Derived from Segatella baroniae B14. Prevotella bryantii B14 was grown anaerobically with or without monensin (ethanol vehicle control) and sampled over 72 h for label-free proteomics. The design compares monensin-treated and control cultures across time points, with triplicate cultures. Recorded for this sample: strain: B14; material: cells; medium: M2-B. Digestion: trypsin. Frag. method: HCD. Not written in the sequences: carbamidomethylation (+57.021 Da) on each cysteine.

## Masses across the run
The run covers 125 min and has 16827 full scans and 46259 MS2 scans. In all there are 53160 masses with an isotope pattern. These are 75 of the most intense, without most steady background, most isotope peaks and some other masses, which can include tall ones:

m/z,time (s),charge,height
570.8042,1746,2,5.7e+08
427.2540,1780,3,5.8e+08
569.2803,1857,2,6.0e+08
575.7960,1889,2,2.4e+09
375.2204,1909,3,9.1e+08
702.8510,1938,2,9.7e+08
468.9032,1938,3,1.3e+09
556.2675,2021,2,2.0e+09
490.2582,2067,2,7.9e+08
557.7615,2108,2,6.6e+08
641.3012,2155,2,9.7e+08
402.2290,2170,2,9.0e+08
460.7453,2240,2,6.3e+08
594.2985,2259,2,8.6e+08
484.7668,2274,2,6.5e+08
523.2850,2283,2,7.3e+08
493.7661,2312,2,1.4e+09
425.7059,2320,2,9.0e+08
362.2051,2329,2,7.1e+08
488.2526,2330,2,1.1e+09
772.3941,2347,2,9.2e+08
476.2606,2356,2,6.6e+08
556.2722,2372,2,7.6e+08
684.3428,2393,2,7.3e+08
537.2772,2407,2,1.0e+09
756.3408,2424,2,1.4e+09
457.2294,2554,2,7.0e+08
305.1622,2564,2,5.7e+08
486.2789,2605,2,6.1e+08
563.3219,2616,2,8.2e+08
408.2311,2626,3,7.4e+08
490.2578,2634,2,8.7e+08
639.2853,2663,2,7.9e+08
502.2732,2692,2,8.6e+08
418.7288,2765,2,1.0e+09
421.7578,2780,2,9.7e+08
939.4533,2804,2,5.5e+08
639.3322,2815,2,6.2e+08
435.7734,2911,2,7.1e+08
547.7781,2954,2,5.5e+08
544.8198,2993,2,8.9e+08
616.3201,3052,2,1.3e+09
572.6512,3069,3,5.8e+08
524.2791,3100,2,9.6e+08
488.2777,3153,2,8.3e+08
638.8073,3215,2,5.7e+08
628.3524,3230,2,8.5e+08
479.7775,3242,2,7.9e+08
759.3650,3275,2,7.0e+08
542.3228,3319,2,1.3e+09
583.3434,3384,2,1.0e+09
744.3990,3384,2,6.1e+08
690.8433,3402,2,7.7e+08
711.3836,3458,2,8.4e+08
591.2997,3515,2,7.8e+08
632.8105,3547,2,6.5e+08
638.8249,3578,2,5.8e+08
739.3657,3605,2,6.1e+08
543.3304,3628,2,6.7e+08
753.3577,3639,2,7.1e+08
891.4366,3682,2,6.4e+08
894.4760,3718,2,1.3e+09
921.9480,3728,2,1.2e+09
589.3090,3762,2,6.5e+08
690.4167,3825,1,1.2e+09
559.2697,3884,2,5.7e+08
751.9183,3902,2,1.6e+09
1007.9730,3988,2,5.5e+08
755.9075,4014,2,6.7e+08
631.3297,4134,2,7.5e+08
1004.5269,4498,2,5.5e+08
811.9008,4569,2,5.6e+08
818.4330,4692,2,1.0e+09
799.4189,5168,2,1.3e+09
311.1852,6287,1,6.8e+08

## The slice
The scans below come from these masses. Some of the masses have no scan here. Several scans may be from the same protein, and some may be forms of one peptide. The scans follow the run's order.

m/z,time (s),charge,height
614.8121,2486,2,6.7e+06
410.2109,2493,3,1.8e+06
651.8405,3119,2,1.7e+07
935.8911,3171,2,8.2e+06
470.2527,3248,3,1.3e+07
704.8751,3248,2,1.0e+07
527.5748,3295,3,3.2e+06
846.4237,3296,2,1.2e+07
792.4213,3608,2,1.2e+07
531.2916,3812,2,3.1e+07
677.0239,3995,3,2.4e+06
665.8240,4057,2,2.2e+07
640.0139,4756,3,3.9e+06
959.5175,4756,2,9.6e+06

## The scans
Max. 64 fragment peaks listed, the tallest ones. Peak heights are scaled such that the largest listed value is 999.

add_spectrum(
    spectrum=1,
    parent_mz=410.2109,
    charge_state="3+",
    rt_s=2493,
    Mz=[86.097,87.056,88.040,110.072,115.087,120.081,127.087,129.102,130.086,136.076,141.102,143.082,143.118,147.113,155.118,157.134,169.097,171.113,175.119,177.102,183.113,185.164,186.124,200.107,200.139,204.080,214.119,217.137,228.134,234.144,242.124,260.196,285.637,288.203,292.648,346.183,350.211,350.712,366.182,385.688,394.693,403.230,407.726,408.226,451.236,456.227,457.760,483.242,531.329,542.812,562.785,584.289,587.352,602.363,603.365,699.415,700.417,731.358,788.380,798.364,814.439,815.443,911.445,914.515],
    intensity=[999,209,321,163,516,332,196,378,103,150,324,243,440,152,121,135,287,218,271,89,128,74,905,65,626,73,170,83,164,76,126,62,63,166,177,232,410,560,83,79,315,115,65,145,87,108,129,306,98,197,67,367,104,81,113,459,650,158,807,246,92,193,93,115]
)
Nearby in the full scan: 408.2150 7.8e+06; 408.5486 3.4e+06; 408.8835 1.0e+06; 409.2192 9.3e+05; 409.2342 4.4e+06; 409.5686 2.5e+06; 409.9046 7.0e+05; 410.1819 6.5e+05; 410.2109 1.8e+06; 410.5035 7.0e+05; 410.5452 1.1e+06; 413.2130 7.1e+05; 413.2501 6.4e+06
First choice: NVNIGFTHNGR
Confidence in the match: very strong, 99%
Assignments: Imm-L/I (86.097) | a_1 (87.056) | Imm-H (110.072) | Imm-F (120.081) | y_1 (175.119) | a_2 (186.124) | b_2 (214.119) | y_4^2 (242.124) | y_5^2 (292.648) | y_3 (346.183) | y_6^2 (366.182) | y_7-H2O^2 (385.688) | y_7^2 (394.693) | y_8^2 (451.236) | y_4 (483.242) | y_5 (584.289) | y_6 (731.358) | y_7 (788.380)
Probably co-isolated: AAGIVDPAKVER, 3+, precursor 409.23. Ions: b_2 (143.082) | y_3 (403.230) | y_5 (602.363) | y_6 (699.415) | y_7 (814.439)

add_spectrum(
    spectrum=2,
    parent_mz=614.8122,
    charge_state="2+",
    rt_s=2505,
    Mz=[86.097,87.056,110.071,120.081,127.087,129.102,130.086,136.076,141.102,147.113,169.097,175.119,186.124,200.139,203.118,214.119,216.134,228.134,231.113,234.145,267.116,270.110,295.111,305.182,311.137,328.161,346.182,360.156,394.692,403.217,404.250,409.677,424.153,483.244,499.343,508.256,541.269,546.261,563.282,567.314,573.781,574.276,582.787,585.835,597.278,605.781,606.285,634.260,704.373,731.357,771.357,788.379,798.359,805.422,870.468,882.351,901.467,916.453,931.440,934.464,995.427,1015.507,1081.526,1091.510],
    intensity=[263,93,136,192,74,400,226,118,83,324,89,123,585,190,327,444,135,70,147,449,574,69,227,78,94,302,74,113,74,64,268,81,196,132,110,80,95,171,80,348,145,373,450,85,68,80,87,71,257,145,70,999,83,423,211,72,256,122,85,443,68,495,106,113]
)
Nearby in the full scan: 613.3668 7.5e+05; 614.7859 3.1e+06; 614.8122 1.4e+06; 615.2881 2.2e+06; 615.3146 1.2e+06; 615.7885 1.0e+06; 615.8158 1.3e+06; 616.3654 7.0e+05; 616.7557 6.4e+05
The same neutral mass as scan 1, at another charge and at about the same time. The peaks in common include that scan's b_2, y_1, y_3, y_4, y_6, y_7 and y_7^2.
First choice: NVNIGFTHNGR
Confidence in the match: very strong, 99%
Assignments: Imm-L/I (86.097) | a_1 (87.056) | Imm-H (110.071) | Imm-F (120.081) | y_1 (175.119) | a_2 (186.124) | b_2 (214.119) | b_3-NH3 (311.137) | b_3 (328.161) | y_3 (346.182) | y_7^2 (394.692) | y_4 (483.244) | y_9^2 (508.256) | y_6 (731.357) | y_7-NH3 (771.357) | y_7 (788.379) | y_8 (901.467) | y_9 (1015.507)
Probably co-isolated: M(+15.99)FETHYGLSK, 2+, precursor 614.79. Ions: y_1 (147.113) | y_2 (234.145) | b_2 (295.111) | y_4 (404.250) | b_3 (424.153) | y_5 (567.314) | y_6 (704.373) | y_7 (805.422) | y_8 (934.464) | b_8 (995.427) | y_9 (1081.526)

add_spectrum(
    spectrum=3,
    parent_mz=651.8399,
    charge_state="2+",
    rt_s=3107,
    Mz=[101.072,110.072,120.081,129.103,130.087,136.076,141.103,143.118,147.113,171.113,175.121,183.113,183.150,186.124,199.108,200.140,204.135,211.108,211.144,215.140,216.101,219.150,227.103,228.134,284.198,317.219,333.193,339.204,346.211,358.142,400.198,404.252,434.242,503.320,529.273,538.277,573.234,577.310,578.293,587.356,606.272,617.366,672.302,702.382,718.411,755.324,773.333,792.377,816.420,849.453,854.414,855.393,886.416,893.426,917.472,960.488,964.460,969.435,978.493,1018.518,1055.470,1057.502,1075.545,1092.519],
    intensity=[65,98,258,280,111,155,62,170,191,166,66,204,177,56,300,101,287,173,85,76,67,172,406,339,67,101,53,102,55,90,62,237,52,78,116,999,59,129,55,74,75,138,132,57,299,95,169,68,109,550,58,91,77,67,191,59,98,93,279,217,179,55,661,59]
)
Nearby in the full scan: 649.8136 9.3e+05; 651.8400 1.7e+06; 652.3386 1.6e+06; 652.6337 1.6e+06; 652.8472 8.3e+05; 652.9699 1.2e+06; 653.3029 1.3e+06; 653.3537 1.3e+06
First choice: INPEMTNVSLGK
Confidence in the match: very strong, 99%
Assignments: y_1-H2O (129.103) | y_1-NH3 (130.087) | int LG-CO (143.118) | y_1 (147.113) | int LG (171.113) | y_2-H2O (186.124) | int PE-CO (199.108) | a_2 (200.140) | y_2 (204.135) | b_2-NH3 (211.108) | int TN (216.101) | int PE (227.103) | b_2 (228.134) | y_3 (317.219) | int PEM (358.142) | y_4 (404.252) | y_5 (503.320) | y_10-H2O^2 (529.273) | y_10^2 (538.277) | int PEMTN (573.234) | y_6 (617.366) | int PEMTNV (672.302) | y_7 (718.411) | y_8 (849.453) | y_9-H2O (960.488) | b_9-NH3 (969.435) | y_9 (978.493) | y_10 (1075.545)

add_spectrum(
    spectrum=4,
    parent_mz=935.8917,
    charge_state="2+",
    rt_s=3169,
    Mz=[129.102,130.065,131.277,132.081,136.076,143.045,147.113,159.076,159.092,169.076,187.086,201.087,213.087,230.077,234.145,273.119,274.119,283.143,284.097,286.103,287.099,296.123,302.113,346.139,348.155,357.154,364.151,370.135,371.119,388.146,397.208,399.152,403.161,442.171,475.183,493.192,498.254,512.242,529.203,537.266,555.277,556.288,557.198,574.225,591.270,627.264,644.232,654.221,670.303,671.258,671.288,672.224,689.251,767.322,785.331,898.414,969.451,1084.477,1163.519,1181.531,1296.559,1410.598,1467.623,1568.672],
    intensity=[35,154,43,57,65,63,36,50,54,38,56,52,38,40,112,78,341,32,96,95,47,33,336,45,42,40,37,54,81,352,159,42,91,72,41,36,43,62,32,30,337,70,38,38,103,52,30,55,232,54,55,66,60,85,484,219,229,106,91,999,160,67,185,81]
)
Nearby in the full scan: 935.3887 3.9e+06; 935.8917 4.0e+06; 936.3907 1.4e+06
First choice: DWTGNDPDAIDDGTYSK at M+1
Confidence in the match: very strong, 99%
Assignments: y_1-H2O (129.102) | Imm-Y (136.076) | y_1 (147.113) | int TG (159.076) | Imm-W (159.092) | int DP (213.087) | int ND (230.077) | y_2 (234.145) | int TGN (273.119) | a_2 (274.119) | int GND (287.099) | b_2 (302.113) | int TGND (388.146) | y_3 (397.208) | int DPDA (399.152) | b_3 (403.161) | b_4-H2O (442.171) | y_4 (498.254) | y_5-H2O (537.266) | y_5 (555.277) | b_5-NH3 (557.198) | b_5 (574.225) | y_11^2 (591.270) | int PDAIDD (627.264) | y_6 (670.303) | b_6-NH3 (672.224) | b_6 (689.251) | y_7-H2O (767.322) | y_7 (785.331) | y_8 (898.414) | y_9 (969.451) | y_10 (1084.477) | y_11-H2O (1163.519) | y_11 (1181.531) | y_12 (1296.559) | y_13 (1410.598) | y_14 (1467.623) | y_15 (1568.672)

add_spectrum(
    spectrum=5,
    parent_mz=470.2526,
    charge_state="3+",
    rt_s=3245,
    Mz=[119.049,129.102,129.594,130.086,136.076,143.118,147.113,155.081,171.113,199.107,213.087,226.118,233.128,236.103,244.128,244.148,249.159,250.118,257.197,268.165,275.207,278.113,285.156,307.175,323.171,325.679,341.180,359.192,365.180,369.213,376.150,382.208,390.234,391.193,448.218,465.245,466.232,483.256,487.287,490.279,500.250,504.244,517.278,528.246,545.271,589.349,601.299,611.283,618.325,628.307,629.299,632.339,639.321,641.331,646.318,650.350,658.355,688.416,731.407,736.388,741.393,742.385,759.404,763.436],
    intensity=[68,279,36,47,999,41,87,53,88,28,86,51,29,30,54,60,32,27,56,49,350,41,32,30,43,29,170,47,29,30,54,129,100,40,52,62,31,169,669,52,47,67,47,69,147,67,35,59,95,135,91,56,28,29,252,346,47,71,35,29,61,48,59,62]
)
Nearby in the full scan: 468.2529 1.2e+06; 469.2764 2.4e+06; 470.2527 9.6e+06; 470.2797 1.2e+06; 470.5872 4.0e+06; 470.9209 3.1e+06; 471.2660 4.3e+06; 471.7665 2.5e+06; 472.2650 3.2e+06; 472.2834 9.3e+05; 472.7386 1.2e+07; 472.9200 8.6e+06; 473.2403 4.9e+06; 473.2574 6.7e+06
First choice: TPGLNYLYPDKK
Confidence in the match: very strong, 99%
Assignments: y_1-H2O (129.102) | y_2-NH3^2 (129.594) | y_1-NH3 (130.086) | Imm-Y (136.076) | y_1 (147.113) | int PG (155.081) | a_2 (171.113) | b_2 (199.107) | int PD (213.087) | int DK (244.128) | y_4^2 (244.148) | int NY-CO (250.118) | y_2-H2O (257.197) | int PGL (268.165) | y_2 (275.207) | int NY (278.113) | int GLN (285.156) | y_5^2 (325.679) | int PDK (341.180) | b_4 (369.213) | int YPD (376.150) | int PGLN (382.208) | y_3 (390.234) | int GLNY (448.218) | b_5-H2O (465.245) | b_5-NH3 (466.232) | b_5 (483.256) | y_4 (487.287) | int YPDK (504.244) | int PGLNY (545.271) | a_6 (618.325) | b_6-H2O (628.307) | b_6-NH3 (629.299) | y_5-H2O (632.339) | b_6 (646.318) | y_5 (650.350) | int PGLNYL (658.355) | a_7 (731.407) | b_7-H2O (741.393) | b_7 (759.404) | y_6 (763.436)

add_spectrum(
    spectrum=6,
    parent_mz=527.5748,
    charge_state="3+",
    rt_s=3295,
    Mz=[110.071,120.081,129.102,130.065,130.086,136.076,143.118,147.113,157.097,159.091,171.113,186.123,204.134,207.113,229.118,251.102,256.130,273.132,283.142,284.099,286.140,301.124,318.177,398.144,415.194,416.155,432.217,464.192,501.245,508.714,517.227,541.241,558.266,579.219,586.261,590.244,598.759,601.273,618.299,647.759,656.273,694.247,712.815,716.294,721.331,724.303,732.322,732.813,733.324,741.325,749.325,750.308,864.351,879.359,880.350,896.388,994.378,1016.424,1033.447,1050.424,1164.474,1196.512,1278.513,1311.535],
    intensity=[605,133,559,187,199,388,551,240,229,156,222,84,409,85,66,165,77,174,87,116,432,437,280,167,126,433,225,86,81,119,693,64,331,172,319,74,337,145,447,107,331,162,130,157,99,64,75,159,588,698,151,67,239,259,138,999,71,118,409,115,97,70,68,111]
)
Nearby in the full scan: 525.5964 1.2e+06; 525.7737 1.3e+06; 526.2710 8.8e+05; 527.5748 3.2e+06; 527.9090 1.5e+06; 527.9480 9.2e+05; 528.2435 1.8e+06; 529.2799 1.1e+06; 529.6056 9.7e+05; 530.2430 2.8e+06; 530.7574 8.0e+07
First choice: VGIDYHYDWNNGK
Confidence in the match: very strong, 99%
Assignments: Imm-H (110.071) | a_2 (129.102) | y_1-NH3 (130.086) | Imm-Y (136.076) | int GI-CO (143.118) | y_1 (147.113) | b_2 (157.097) | Imm-W (159.091) | int GI (171.113) | y_2-H2O (186.123) | y_2 (204.134) | int ID (229.118) | int GID (286.140) | y_3 (318.177) | y_4-NH3 (415.194) | int DYH (416.155) | y_4 (432.217) | int YHY (464.192) | y_8-NH3^2 (508.714) | y_8^2 (517.227) | int DYHY (579.219) | y_9-NH3^2 (590.244) | y_9^2 (598.759) | y_5-NH3 (601.273) | y_5 (618.299) | y_10-NH3^2 (647.759) | y_10^2 (656.273) | y_11^2 (712.815) | y_6-NH3 (716.294) | y_12-H2O^2 (732.322) | y_12-NH3^2 (732.813) | y_6 (733.324) | y_12^2 (741.325) | y_7-NH3 (879.359) | y_7 (896.388) | y_8-NH3 (1016.424) | y_8 (1033.447) | y_9 (1196.512) | y_10 (1311.535)

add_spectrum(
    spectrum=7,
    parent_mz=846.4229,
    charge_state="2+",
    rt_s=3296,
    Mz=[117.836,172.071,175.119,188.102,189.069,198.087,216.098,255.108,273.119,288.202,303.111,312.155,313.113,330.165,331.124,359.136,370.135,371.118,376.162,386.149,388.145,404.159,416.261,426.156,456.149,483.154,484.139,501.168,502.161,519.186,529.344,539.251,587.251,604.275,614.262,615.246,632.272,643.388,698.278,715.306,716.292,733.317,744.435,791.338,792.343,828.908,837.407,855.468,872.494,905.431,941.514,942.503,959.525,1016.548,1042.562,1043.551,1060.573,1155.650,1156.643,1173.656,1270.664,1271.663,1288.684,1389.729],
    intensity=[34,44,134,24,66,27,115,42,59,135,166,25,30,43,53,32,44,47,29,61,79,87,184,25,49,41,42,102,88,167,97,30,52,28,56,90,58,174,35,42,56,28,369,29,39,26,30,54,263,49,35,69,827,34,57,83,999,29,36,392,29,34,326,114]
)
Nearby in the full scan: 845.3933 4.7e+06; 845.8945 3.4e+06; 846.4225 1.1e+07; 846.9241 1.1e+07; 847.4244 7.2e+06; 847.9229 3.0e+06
First choice: MGNTDLTSQTNLQLR
Confidence in the match: very strong, 99%
Assignments: int GN (172.071) | y_1 (175.119) | int NT-CO (188.102) | b_2 (189.069) | int NT-H2O (198.087) | int NT (216.098) | int GNT-H2O (255.108) | int GNT (273.119) | y_2 (288.202) | b_3 (303.111) | int TDL-H2O (312.155) | int NTD-H2O (313.113) | int TDL (330.165) | int NTD (331.124) | a_4 (376.162) | b_4-H2O (386.149) | int GNTD (388.145) | b_4 (404.159) | y_3 (416.261) | b_5-NH3 (502.161) | b_5 (519.186) | y_4 (529.344) | a_6 (604.275) | b_6-H2O (614.262) | b_6-NH3 (615.246) | b_6 (632.272) | y_5 (643.388) | b_7-H2O (715.306) | b_7-NH3 (716.292) | b_7 (733.317) | y_6 (744.435) | y_7-NH3 (855.468) | y_7 (872.494) | y_8-H2O (941.514) | y_8-NH3 (942.503) | y_8 (959.525) | y_9-H2O (1042.562) | y_9-NH3 (1043.551) | y_9 (1060.573) | y_10-H2O (1155.650) | y_10 (1173.656) | y_11-H2O (1270.664) | y_11-NH3 (1271.663) | y_11 (1288.684) | y_12 (1389.729)

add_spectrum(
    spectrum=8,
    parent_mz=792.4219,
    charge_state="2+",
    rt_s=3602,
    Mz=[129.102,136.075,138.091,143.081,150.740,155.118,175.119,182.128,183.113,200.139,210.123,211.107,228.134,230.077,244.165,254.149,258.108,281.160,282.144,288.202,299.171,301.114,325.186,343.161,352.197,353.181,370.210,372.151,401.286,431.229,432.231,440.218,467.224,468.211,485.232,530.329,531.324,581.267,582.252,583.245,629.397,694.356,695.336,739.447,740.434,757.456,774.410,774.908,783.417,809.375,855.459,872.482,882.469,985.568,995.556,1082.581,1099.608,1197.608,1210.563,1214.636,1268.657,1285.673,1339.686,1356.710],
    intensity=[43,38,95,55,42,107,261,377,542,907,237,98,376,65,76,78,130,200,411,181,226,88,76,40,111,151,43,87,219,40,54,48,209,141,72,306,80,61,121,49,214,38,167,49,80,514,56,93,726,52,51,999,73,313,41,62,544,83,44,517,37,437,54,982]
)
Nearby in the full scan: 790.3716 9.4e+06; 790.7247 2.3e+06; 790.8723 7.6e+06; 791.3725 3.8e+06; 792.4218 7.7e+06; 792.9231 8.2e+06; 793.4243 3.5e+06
First choice: QVAADNIDQVEIIR
Confidence in the match: very strong, 99%
Assignments: int AA (143.081) | y_1 (175.119) | a_2 (200.139) | b_2-H2O (210.123) | b_2-NH3 (211.107) | b_2 (228.134) | int DN (230.077) | int AAD (258.108) | b_3-H2O (281.160) | b_3-NH3 (282.144) | y_2 (288.202) | b_3 (299.171) | int ADN (301.114) | int DNI (343.161) | b_4-H2O (352.197) | b_4-NH3 (353.181) | b_4 (370.210) | int AADN (372.151) | y_3 (401.286) | b_5-H2O (467.224) | b_5-NH3 (468.211) | b_5 (485.232) | y_4 (530.329) | b_6-H2O (581.267) | b_6-NH3 (582.252) | y_5 (629.397) | b_7-H2O (694.356) | b_7-NH3 (695.336) | y_6-H2O (739.447) | y_6-NH3 (740.434) | y_6 (757.456) | parent-H2O^2 (783.417) | b_8-H2O (809.375) | y_7-NH3 (855.459) | y_7 (872.482) | y_8 (985.568) | y_9-NH3 (1082.581) | y_9 (1099.608) | y_10-NH3 (1197.608) | y_10 (1214.636) | y_11-NH3 (1268.657) | y_11 (1285.673) | y_12-NH3 (1339.686) | y_12 (1356.710)

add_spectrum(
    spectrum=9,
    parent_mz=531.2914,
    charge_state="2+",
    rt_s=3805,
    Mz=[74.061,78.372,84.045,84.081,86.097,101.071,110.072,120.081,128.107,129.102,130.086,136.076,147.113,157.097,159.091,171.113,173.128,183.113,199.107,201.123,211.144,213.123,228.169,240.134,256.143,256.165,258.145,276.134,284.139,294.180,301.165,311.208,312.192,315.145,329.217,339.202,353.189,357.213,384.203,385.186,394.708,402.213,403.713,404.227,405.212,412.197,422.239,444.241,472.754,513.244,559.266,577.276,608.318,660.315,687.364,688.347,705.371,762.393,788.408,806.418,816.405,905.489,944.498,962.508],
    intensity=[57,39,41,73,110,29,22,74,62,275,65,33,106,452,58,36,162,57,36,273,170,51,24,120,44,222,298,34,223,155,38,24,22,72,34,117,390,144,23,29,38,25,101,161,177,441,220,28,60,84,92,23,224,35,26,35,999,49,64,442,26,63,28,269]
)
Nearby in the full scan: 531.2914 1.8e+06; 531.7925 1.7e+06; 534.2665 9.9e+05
First choice: VGVTPWQFK
Confidence in the match: very strong, 99%
Assignments: Imm-T (74.061) | Imm-Q-NH3 (84.045) | Imm-K-NH3 (84.081) | Imm-Q (101.071) | Imm-F (120.081) | a_2 (129.102) | y_1-NH3 (130.086) | y_1 (147.113) | b_2 (157.097) | Imm-W (159.091) | int TP-CO (171.113) | int VT-CO (173.128) | int VT-H2O (183.113) | int TP (199.107) | int VT (201.123) | a_3 (228.169) | int GVT-H2O (240.134) | int PW-CO (256.143) | b_3 (256.165) | int GVT (258.145) | int QF (276.134) | int PW (284.139) | y_2 (294.180) | int WQ (315.145) | a_4 (329.217) | b_4-H2O (339.202) | y_5^2 (353.189) | b_4 (357.213) | int TPW (385.186) | y_6-H2O^2 (394.708) | y_6^2 (403.713) | y_3-H2O (404.227) | y_3-NH3 (405.212) | int PWQ (412.197) | y_3 (422.239) | y_7-H2O^2 (444.241) | y_8-H2O^2 (472.754) | int TPWQ (513.244) | int PWQF (559.266) | y_4 (608.318) | y_5-NH3 (688.347) | y_5 (705.371) | y_6-H2O (788.408) | y_6 (806.418) | y_7 (905.489) | y_8-H2O (944.498) | y_8 (962.508)

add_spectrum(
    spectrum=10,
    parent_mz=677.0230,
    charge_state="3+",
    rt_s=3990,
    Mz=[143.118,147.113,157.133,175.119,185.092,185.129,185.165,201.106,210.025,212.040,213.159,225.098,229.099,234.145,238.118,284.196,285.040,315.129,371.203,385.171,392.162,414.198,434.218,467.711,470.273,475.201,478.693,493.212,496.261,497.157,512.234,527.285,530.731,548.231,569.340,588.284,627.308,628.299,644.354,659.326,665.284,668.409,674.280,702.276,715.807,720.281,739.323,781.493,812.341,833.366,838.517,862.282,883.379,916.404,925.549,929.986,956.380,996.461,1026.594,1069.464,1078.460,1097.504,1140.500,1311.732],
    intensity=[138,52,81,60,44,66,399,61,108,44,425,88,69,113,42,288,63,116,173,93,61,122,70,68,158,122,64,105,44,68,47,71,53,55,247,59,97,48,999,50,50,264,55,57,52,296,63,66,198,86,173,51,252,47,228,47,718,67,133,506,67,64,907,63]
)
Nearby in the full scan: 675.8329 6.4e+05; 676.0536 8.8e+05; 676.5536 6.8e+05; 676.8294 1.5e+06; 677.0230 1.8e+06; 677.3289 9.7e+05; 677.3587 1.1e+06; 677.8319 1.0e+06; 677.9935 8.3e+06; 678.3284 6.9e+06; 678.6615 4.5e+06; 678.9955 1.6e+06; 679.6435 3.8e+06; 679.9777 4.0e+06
First choice: GIPSAEYGDLTSGLVVVHSK
Confidence in the match: very strong, 99%
Assignments: a_2 (143.118) | y_1 (147.113) | y_2 (234.145) | y_3 (371.203) | y_4 (470.273) | y_5 (569.340) | y_6 (668.409) | y_7 (781.493) | y_8 (838.517) | y_9 (925.549) | y_18^2 (929.986) | y_10 (1026.594) | y_13 (1311.732)

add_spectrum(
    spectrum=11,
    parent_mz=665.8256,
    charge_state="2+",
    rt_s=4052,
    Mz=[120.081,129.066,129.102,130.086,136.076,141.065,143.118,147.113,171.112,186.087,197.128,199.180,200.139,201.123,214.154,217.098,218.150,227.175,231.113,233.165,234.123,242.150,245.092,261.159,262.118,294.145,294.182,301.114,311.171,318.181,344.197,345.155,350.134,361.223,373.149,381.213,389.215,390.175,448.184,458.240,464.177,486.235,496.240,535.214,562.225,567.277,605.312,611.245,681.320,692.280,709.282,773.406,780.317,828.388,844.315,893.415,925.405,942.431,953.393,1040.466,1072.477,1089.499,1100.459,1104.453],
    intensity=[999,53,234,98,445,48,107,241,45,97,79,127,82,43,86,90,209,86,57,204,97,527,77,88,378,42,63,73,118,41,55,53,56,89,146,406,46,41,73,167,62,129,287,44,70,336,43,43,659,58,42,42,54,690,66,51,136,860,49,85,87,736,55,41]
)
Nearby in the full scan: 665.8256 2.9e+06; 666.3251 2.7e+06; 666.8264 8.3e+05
First choice: AGIFNFNADYAK
Confidence in the match: very strong, 99%
Assignments: Imm-F (120.081) | b_2 (129.066) | y_1-H2O (129.102) | y_1-NH3 (130.086) | Imm-Y (136.076) | int GI-CO (143.118) | y_1 (147.113) | int GI (171.112) | int NA (186.087) | y_2-H2O (200.139) | y_2-NH3 (201.123) | a_3 (214.154) | y_2 (218.150) | int IF-CO (233.165) | int FN-CO (234.123) | b_3 (242.150) | int IF (261.159) | int FN (262.118) | int NAD (301.114) | int GIF (318.181) | int ADY (350.134) | a_4 (361.223) | y_3 (381.213) | b_4 (389.215) | int FNAD (448.184) | int NADY (464.177) | b_5-NH3 (486.235) | y_4 (496.240) | y_5 (567.277) | y_6 (681.320) | y_7 (828.388) | y_8-NH3 (925.405) | y_8 (942.431) | y_9-NH3 (1072.477) | y_9 (1089.499)

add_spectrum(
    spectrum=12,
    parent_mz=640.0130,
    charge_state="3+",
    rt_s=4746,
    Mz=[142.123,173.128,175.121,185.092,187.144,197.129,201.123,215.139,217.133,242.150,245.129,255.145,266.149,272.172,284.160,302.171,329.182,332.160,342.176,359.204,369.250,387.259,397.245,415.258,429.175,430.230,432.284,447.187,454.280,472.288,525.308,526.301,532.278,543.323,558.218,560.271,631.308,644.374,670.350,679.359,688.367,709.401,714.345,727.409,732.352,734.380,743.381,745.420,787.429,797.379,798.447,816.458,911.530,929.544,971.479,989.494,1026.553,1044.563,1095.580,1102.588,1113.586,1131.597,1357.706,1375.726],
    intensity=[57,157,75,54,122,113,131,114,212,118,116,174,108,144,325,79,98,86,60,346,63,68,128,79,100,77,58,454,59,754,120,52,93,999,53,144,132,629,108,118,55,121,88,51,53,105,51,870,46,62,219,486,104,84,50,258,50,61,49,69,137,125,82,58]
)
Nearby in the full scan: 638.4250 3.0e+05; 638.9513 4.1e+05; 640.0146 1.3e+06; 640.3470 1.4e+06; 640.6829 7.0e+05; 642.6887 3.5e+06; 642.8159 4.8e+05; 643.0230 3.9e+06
First choice: LTSLQPFSDLATTALSPR
Confidence in the match: very strong, 99%
Assignments: int SL-CO (173.128) | y_1 (175.121) | int SP (185.092) | a_2 (187.144) | b_2-H2O (197.129) | int SL (201.123) | b_2 (215.139) | int PF-CO (217.133) | int LQ (242.150) | int PF (245.129) | y_2-NH3 (255.145) | y_2 (272.172) | b_3-H2O (284.160) | b_3 (302.171) | int SLQ (329.182) | int PFS (332.160) | y_3-NH3 (342.176) | y_3 (359.204) | a_4 (387.259) | b_4-H2O (397.245) | b_4 (415.258) | int TSLQ (430.230) | int PFSD (447.187) | y_4-H2O (454.280) | y_4 (472.288) | b_5-H2O (525.308) | y_5-NH3 (526.301) | int PFSDL (560.271) | int PFSDLA (631.308) | y_6 (644.374) | y_13-H2O^2 (679.359) | y_13^2 (688.367) | y_7-H2O (727.409) | y_14-H2O^2 (743.381) | y_7 (745.420) | b_7 (787.429) | y_8-H2O (798.447) | y_8 (816.458) | y_9-H2O (911.530) | y_9 (929.544) | b_9-H2O (971.479) | b_9 (989.494) | y_10-H2O (1026.553) | y_10 (1044.563) | b_10 (1102.588) | y_11-H2O (1113.586) | y_11 (1131.597) | b_13-H2O (1357.706) | b_13 (1375.726)

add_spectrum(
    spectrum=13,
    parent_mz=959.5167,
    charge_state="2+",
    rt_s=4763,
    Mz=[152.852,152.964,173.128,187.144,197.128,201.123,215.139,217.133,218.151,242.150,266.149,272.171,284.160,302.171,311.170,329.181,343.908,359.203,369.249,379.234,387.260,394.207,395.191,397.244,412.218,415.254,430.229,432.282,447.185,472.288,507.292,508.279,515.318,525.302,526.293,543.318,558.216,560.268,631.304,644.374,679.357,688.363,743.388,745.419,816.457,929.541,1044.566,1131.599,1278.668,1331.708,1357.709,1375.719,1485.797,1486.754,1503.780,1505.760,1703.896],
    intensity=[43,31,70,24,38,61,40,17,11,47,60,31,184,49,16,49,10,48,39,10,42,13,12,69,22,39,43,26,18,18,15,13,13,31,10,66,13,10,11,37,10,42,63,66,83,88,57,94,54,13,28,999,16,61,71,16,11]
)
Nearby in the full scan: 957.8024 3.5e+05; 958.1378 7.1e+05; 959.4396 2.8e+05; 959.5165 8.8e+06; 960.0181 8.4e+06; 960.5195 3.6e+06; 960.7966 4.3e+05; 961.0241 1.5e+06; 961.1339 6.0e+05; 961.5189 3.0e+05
The same neutral mass as scan 12, in a different charge state and at about the same time. Shared peaks include that scan's y_4, y_6, y_7, y_8, y_9, y_10, y_11 and y_13^2.
First choice: LTSLQPFSDLATTALSPR
Confidence in the match: very strong, 99%
Assignments: int SL-CO (173.128) | a_2 (187.144) | b_2-H2O (197.128) | int SL (201.123) | b_2 (215.139) | int LQ (242.150) | y_2 (272.171) | b_3-H2O (284.160) | b_3 (302.171) | int SLQ-H2O (311.170) | int SLQ (329.181) | y_3 (359.203) | a_4 (387.260) | b_4-H2O (397.244) | b_4 (415.254) | int TSLQ (430.229) | int PFSD (447.185) | y_4 (472.288) | a_5 (515.318) | b_5-H2O (525.302) | b_5 (543.318) | int PFSDL (560.268) | int PFSDLA (631.304) | y_6 (644.374) | y_13-H2O^2 (679.357) | y_13^2 (688.363) | y_14-H2O^2 (743.388) | y_7 (745.419) | y_8 (816.457) | y_9 (929.541) | y_10 (1044.566) | y_11 (1131.599) | y_12 (1278.668) | b_13-H2O (1357.709) | b_13 (1375.719) | y_14-NH3 (1486.754) | y_14 (1503.780) | y_16 (1703.896)

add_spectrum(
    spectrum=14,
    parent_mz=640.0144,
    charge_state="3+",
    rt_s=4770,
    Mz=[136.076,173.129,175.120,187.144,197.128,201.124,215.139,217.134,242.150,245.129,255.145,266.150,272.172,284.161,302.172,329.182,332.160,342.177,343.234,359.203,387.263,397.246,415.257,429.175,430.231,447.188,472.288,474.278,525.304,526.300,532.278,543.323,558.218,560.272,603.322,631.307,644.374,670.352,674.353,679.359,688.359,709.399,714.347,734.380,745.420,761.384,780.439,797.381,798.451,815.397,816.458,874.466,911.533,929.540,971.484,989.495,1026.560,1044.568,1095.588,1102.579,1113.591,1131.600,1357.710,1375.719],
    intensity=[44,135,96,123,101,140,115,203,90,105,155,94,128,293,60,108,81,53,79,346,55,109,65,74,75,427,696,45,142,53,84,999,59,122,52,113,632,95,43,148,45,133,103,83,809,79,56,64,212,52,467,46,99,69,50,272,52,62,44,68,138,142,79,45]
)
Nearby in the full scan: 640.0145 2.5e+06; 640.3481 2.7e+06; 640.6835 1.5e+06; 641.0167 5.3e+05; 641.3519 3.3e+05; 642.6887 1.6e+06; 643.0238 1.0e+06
The same neutral mass as scan 13, in a different charge state and at about the same time. Recurring here: scan 13's y_4, y_6, y_7, y_8, y_9, y_10, y_11 and y_13^2.
First choice: LTSLQPFSDLATTALSPR
Confidence in the match: very strong, 99%
Assignments: int SL-CO (173.129) | y_1 (175.120) | a_2 (187.144) | b_2-H2O (197.128) | int SL (201.124) | b_2 (215.139) | int PF-CO (217.134) | int LQ (242.150) | int PF (245.129) | y_2-NH3 (255.145) | y_2 (272.172) | b_3-H2O (284.161) | b_3 (302.172) | int SLQ (329.182) | int PFS (332.160) | y_3-NH3 (342.177) | y_3 (359.203) | a_4 (387.263) | b_4-H2O (397.246) | b_4 (415.257) | int TSLQ (430.231) | int PFSD (447.188) | y_4 (472.288) | b_5-H2O (525.304) | y_5-NH3 (526.300) | int PFSDL (560.272) | int PFSDLA (631.307) | y_6 (644.374) | y_13-H2O^2 (679.359) | y_13^2 (688.359) | y_7 (745.420) | y_8-H2O (798.451) | y_8 (816.458) | b_8 (874.466) | y_9-H2O (911.533) | y_9 (929.540) | b_9-H2O (971.484) | b_9 (989.495) | y_10-H2O (1026.560) | y_10 (1044.568) | b_10 (1102.579) | y_11-H2O (1113.591) | y_11 (1131.600) | b_13-H2O (1357.710) | b_13 (1375.719)

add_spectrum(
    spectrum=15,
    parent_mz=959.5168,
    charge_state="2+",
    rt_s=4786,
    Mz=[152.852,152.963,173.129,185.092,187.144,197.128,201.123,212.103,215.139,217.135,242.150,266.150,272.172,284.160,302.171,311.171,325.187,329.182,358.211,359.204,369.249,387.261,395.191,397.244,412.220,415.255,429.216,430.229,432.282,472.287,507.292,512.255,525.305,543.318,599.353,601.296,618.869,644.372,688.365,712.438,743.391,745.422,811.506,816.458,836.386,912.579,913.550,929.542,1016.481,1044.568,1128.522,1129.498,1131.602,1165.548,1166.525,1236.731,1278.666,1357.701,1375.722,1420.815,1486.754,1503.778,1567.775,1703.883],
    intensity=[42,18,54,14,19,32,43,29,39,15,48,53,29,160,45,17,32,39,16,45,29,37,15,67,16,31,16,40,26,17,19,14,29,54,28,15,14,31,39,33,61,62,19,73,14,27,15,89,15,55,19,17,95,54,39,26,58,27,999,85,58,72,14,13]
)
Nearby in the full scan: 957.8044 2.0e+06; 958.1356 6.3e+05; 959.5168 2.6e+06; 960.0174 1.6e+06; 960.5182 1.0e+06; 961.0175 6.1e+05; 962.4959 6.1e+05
Same precursor as scan 13 and at about the same time. Recurring here: that scan's y_8, y_9, y_10, y_11, y_12, y_13^2, y_14 and y_16.
First choice: LTSLQPFSDLATTALSPR
Confidence in the match: very strong, 99%
Assignments: int SL-CO (173.129) | int SP (185.092) | a_2 (187.144) | b_2-H2O (197.128) | int SL (201.123) | b_2 (215.139) | int LQ (242.150) | y_2 (272.172) | b_3-H2O (284.160) | b_3 (302.171) | int SLQ-H2O (311.171) | int SLQ (329.182) | y_3 (359.204) | a_4 (387.261) | b_4-H2O (397.244) | b_4 (415.255) | int TSLQ (430.229) | y_4 (472.287) | b_5-H2O (525.305) | b_5 (543.318) | y_6 (644.372) | y_13^2 (688.365) | y_14-H2O^2 (743.391) | y_7 (745.422) | y_8 (816.458) | y_9 (929.542) | y_10 (1044.568) | y_11 (1131.602) | y_12 (1278.666) | b_13-H2O (1357.701) | b_13 (1375.722) | y_14-NH3 (1486.754) | y_14 (1503.778) | y_16 (1703.883)

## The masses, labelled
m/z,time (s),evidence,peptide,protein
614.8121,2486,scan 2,NVNIGFTHNGR,Putative outer membrane receptor (D8E075)
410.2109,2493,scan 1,NVNIGFTHNGR,Putative outer membrane receptor (D8E075)
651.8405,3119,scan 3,INPEMTNVSLGK,Putative outer membrane receptor (D8E075)
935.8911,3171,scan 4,DWTGNDPDAIDDGTYSK at M+1,Putative outer membrane receptor (D8E075)
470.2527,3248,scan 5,TPGLNYLYPDKK,Putative outer membrane receptor (D8E075)
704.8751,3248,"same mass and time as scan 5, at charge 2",TPGLNYLYPDKK,Putative outer membrane receptor (D8E075)
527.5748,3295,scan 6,VGIDYHYDWNNGK,Putative outer membrane receptor (D8E075)
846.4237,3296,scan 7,MGNTDLTSQTNLQLR,Putative outer membrane receptor (D8E075)
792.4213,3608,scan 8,QVAADNIDQVEIIR,Putative outer membrane receptor (D8E075)
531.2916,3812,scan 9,VGVTPWQFK,Putative outer membrane receptor (D8E075)
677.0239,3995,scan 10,GIPSAEYGDLTSGLVVVHSK,Putative outer membrane receptor (D8E075)
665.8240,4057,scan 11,AGIFNFNADYAK,Putative outer membrane receptor (D8E075)
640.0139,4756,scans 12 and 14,LTSLQPFSDLATTALSPR,Putative outer membrane receptor (D8E075)
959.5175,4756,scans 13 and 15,LTSLQPFSDLATTALSPR,Putative outer membrane receptor (D8E075)

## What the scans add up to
- Scans 1, 2, 3, 4, 5, 6, 7, 8, 9, 10, 11, 12, 13, 14 and 15: 11 peptides of Putative outer membrane receptor (PBR_0299, D8E075, Segatella baroniae). These scans cover residues 142-156, 200-242, 245-256, 263-274, 316-332, 335-345, 436-448, 505-522 and 545-556 of its 848 residues.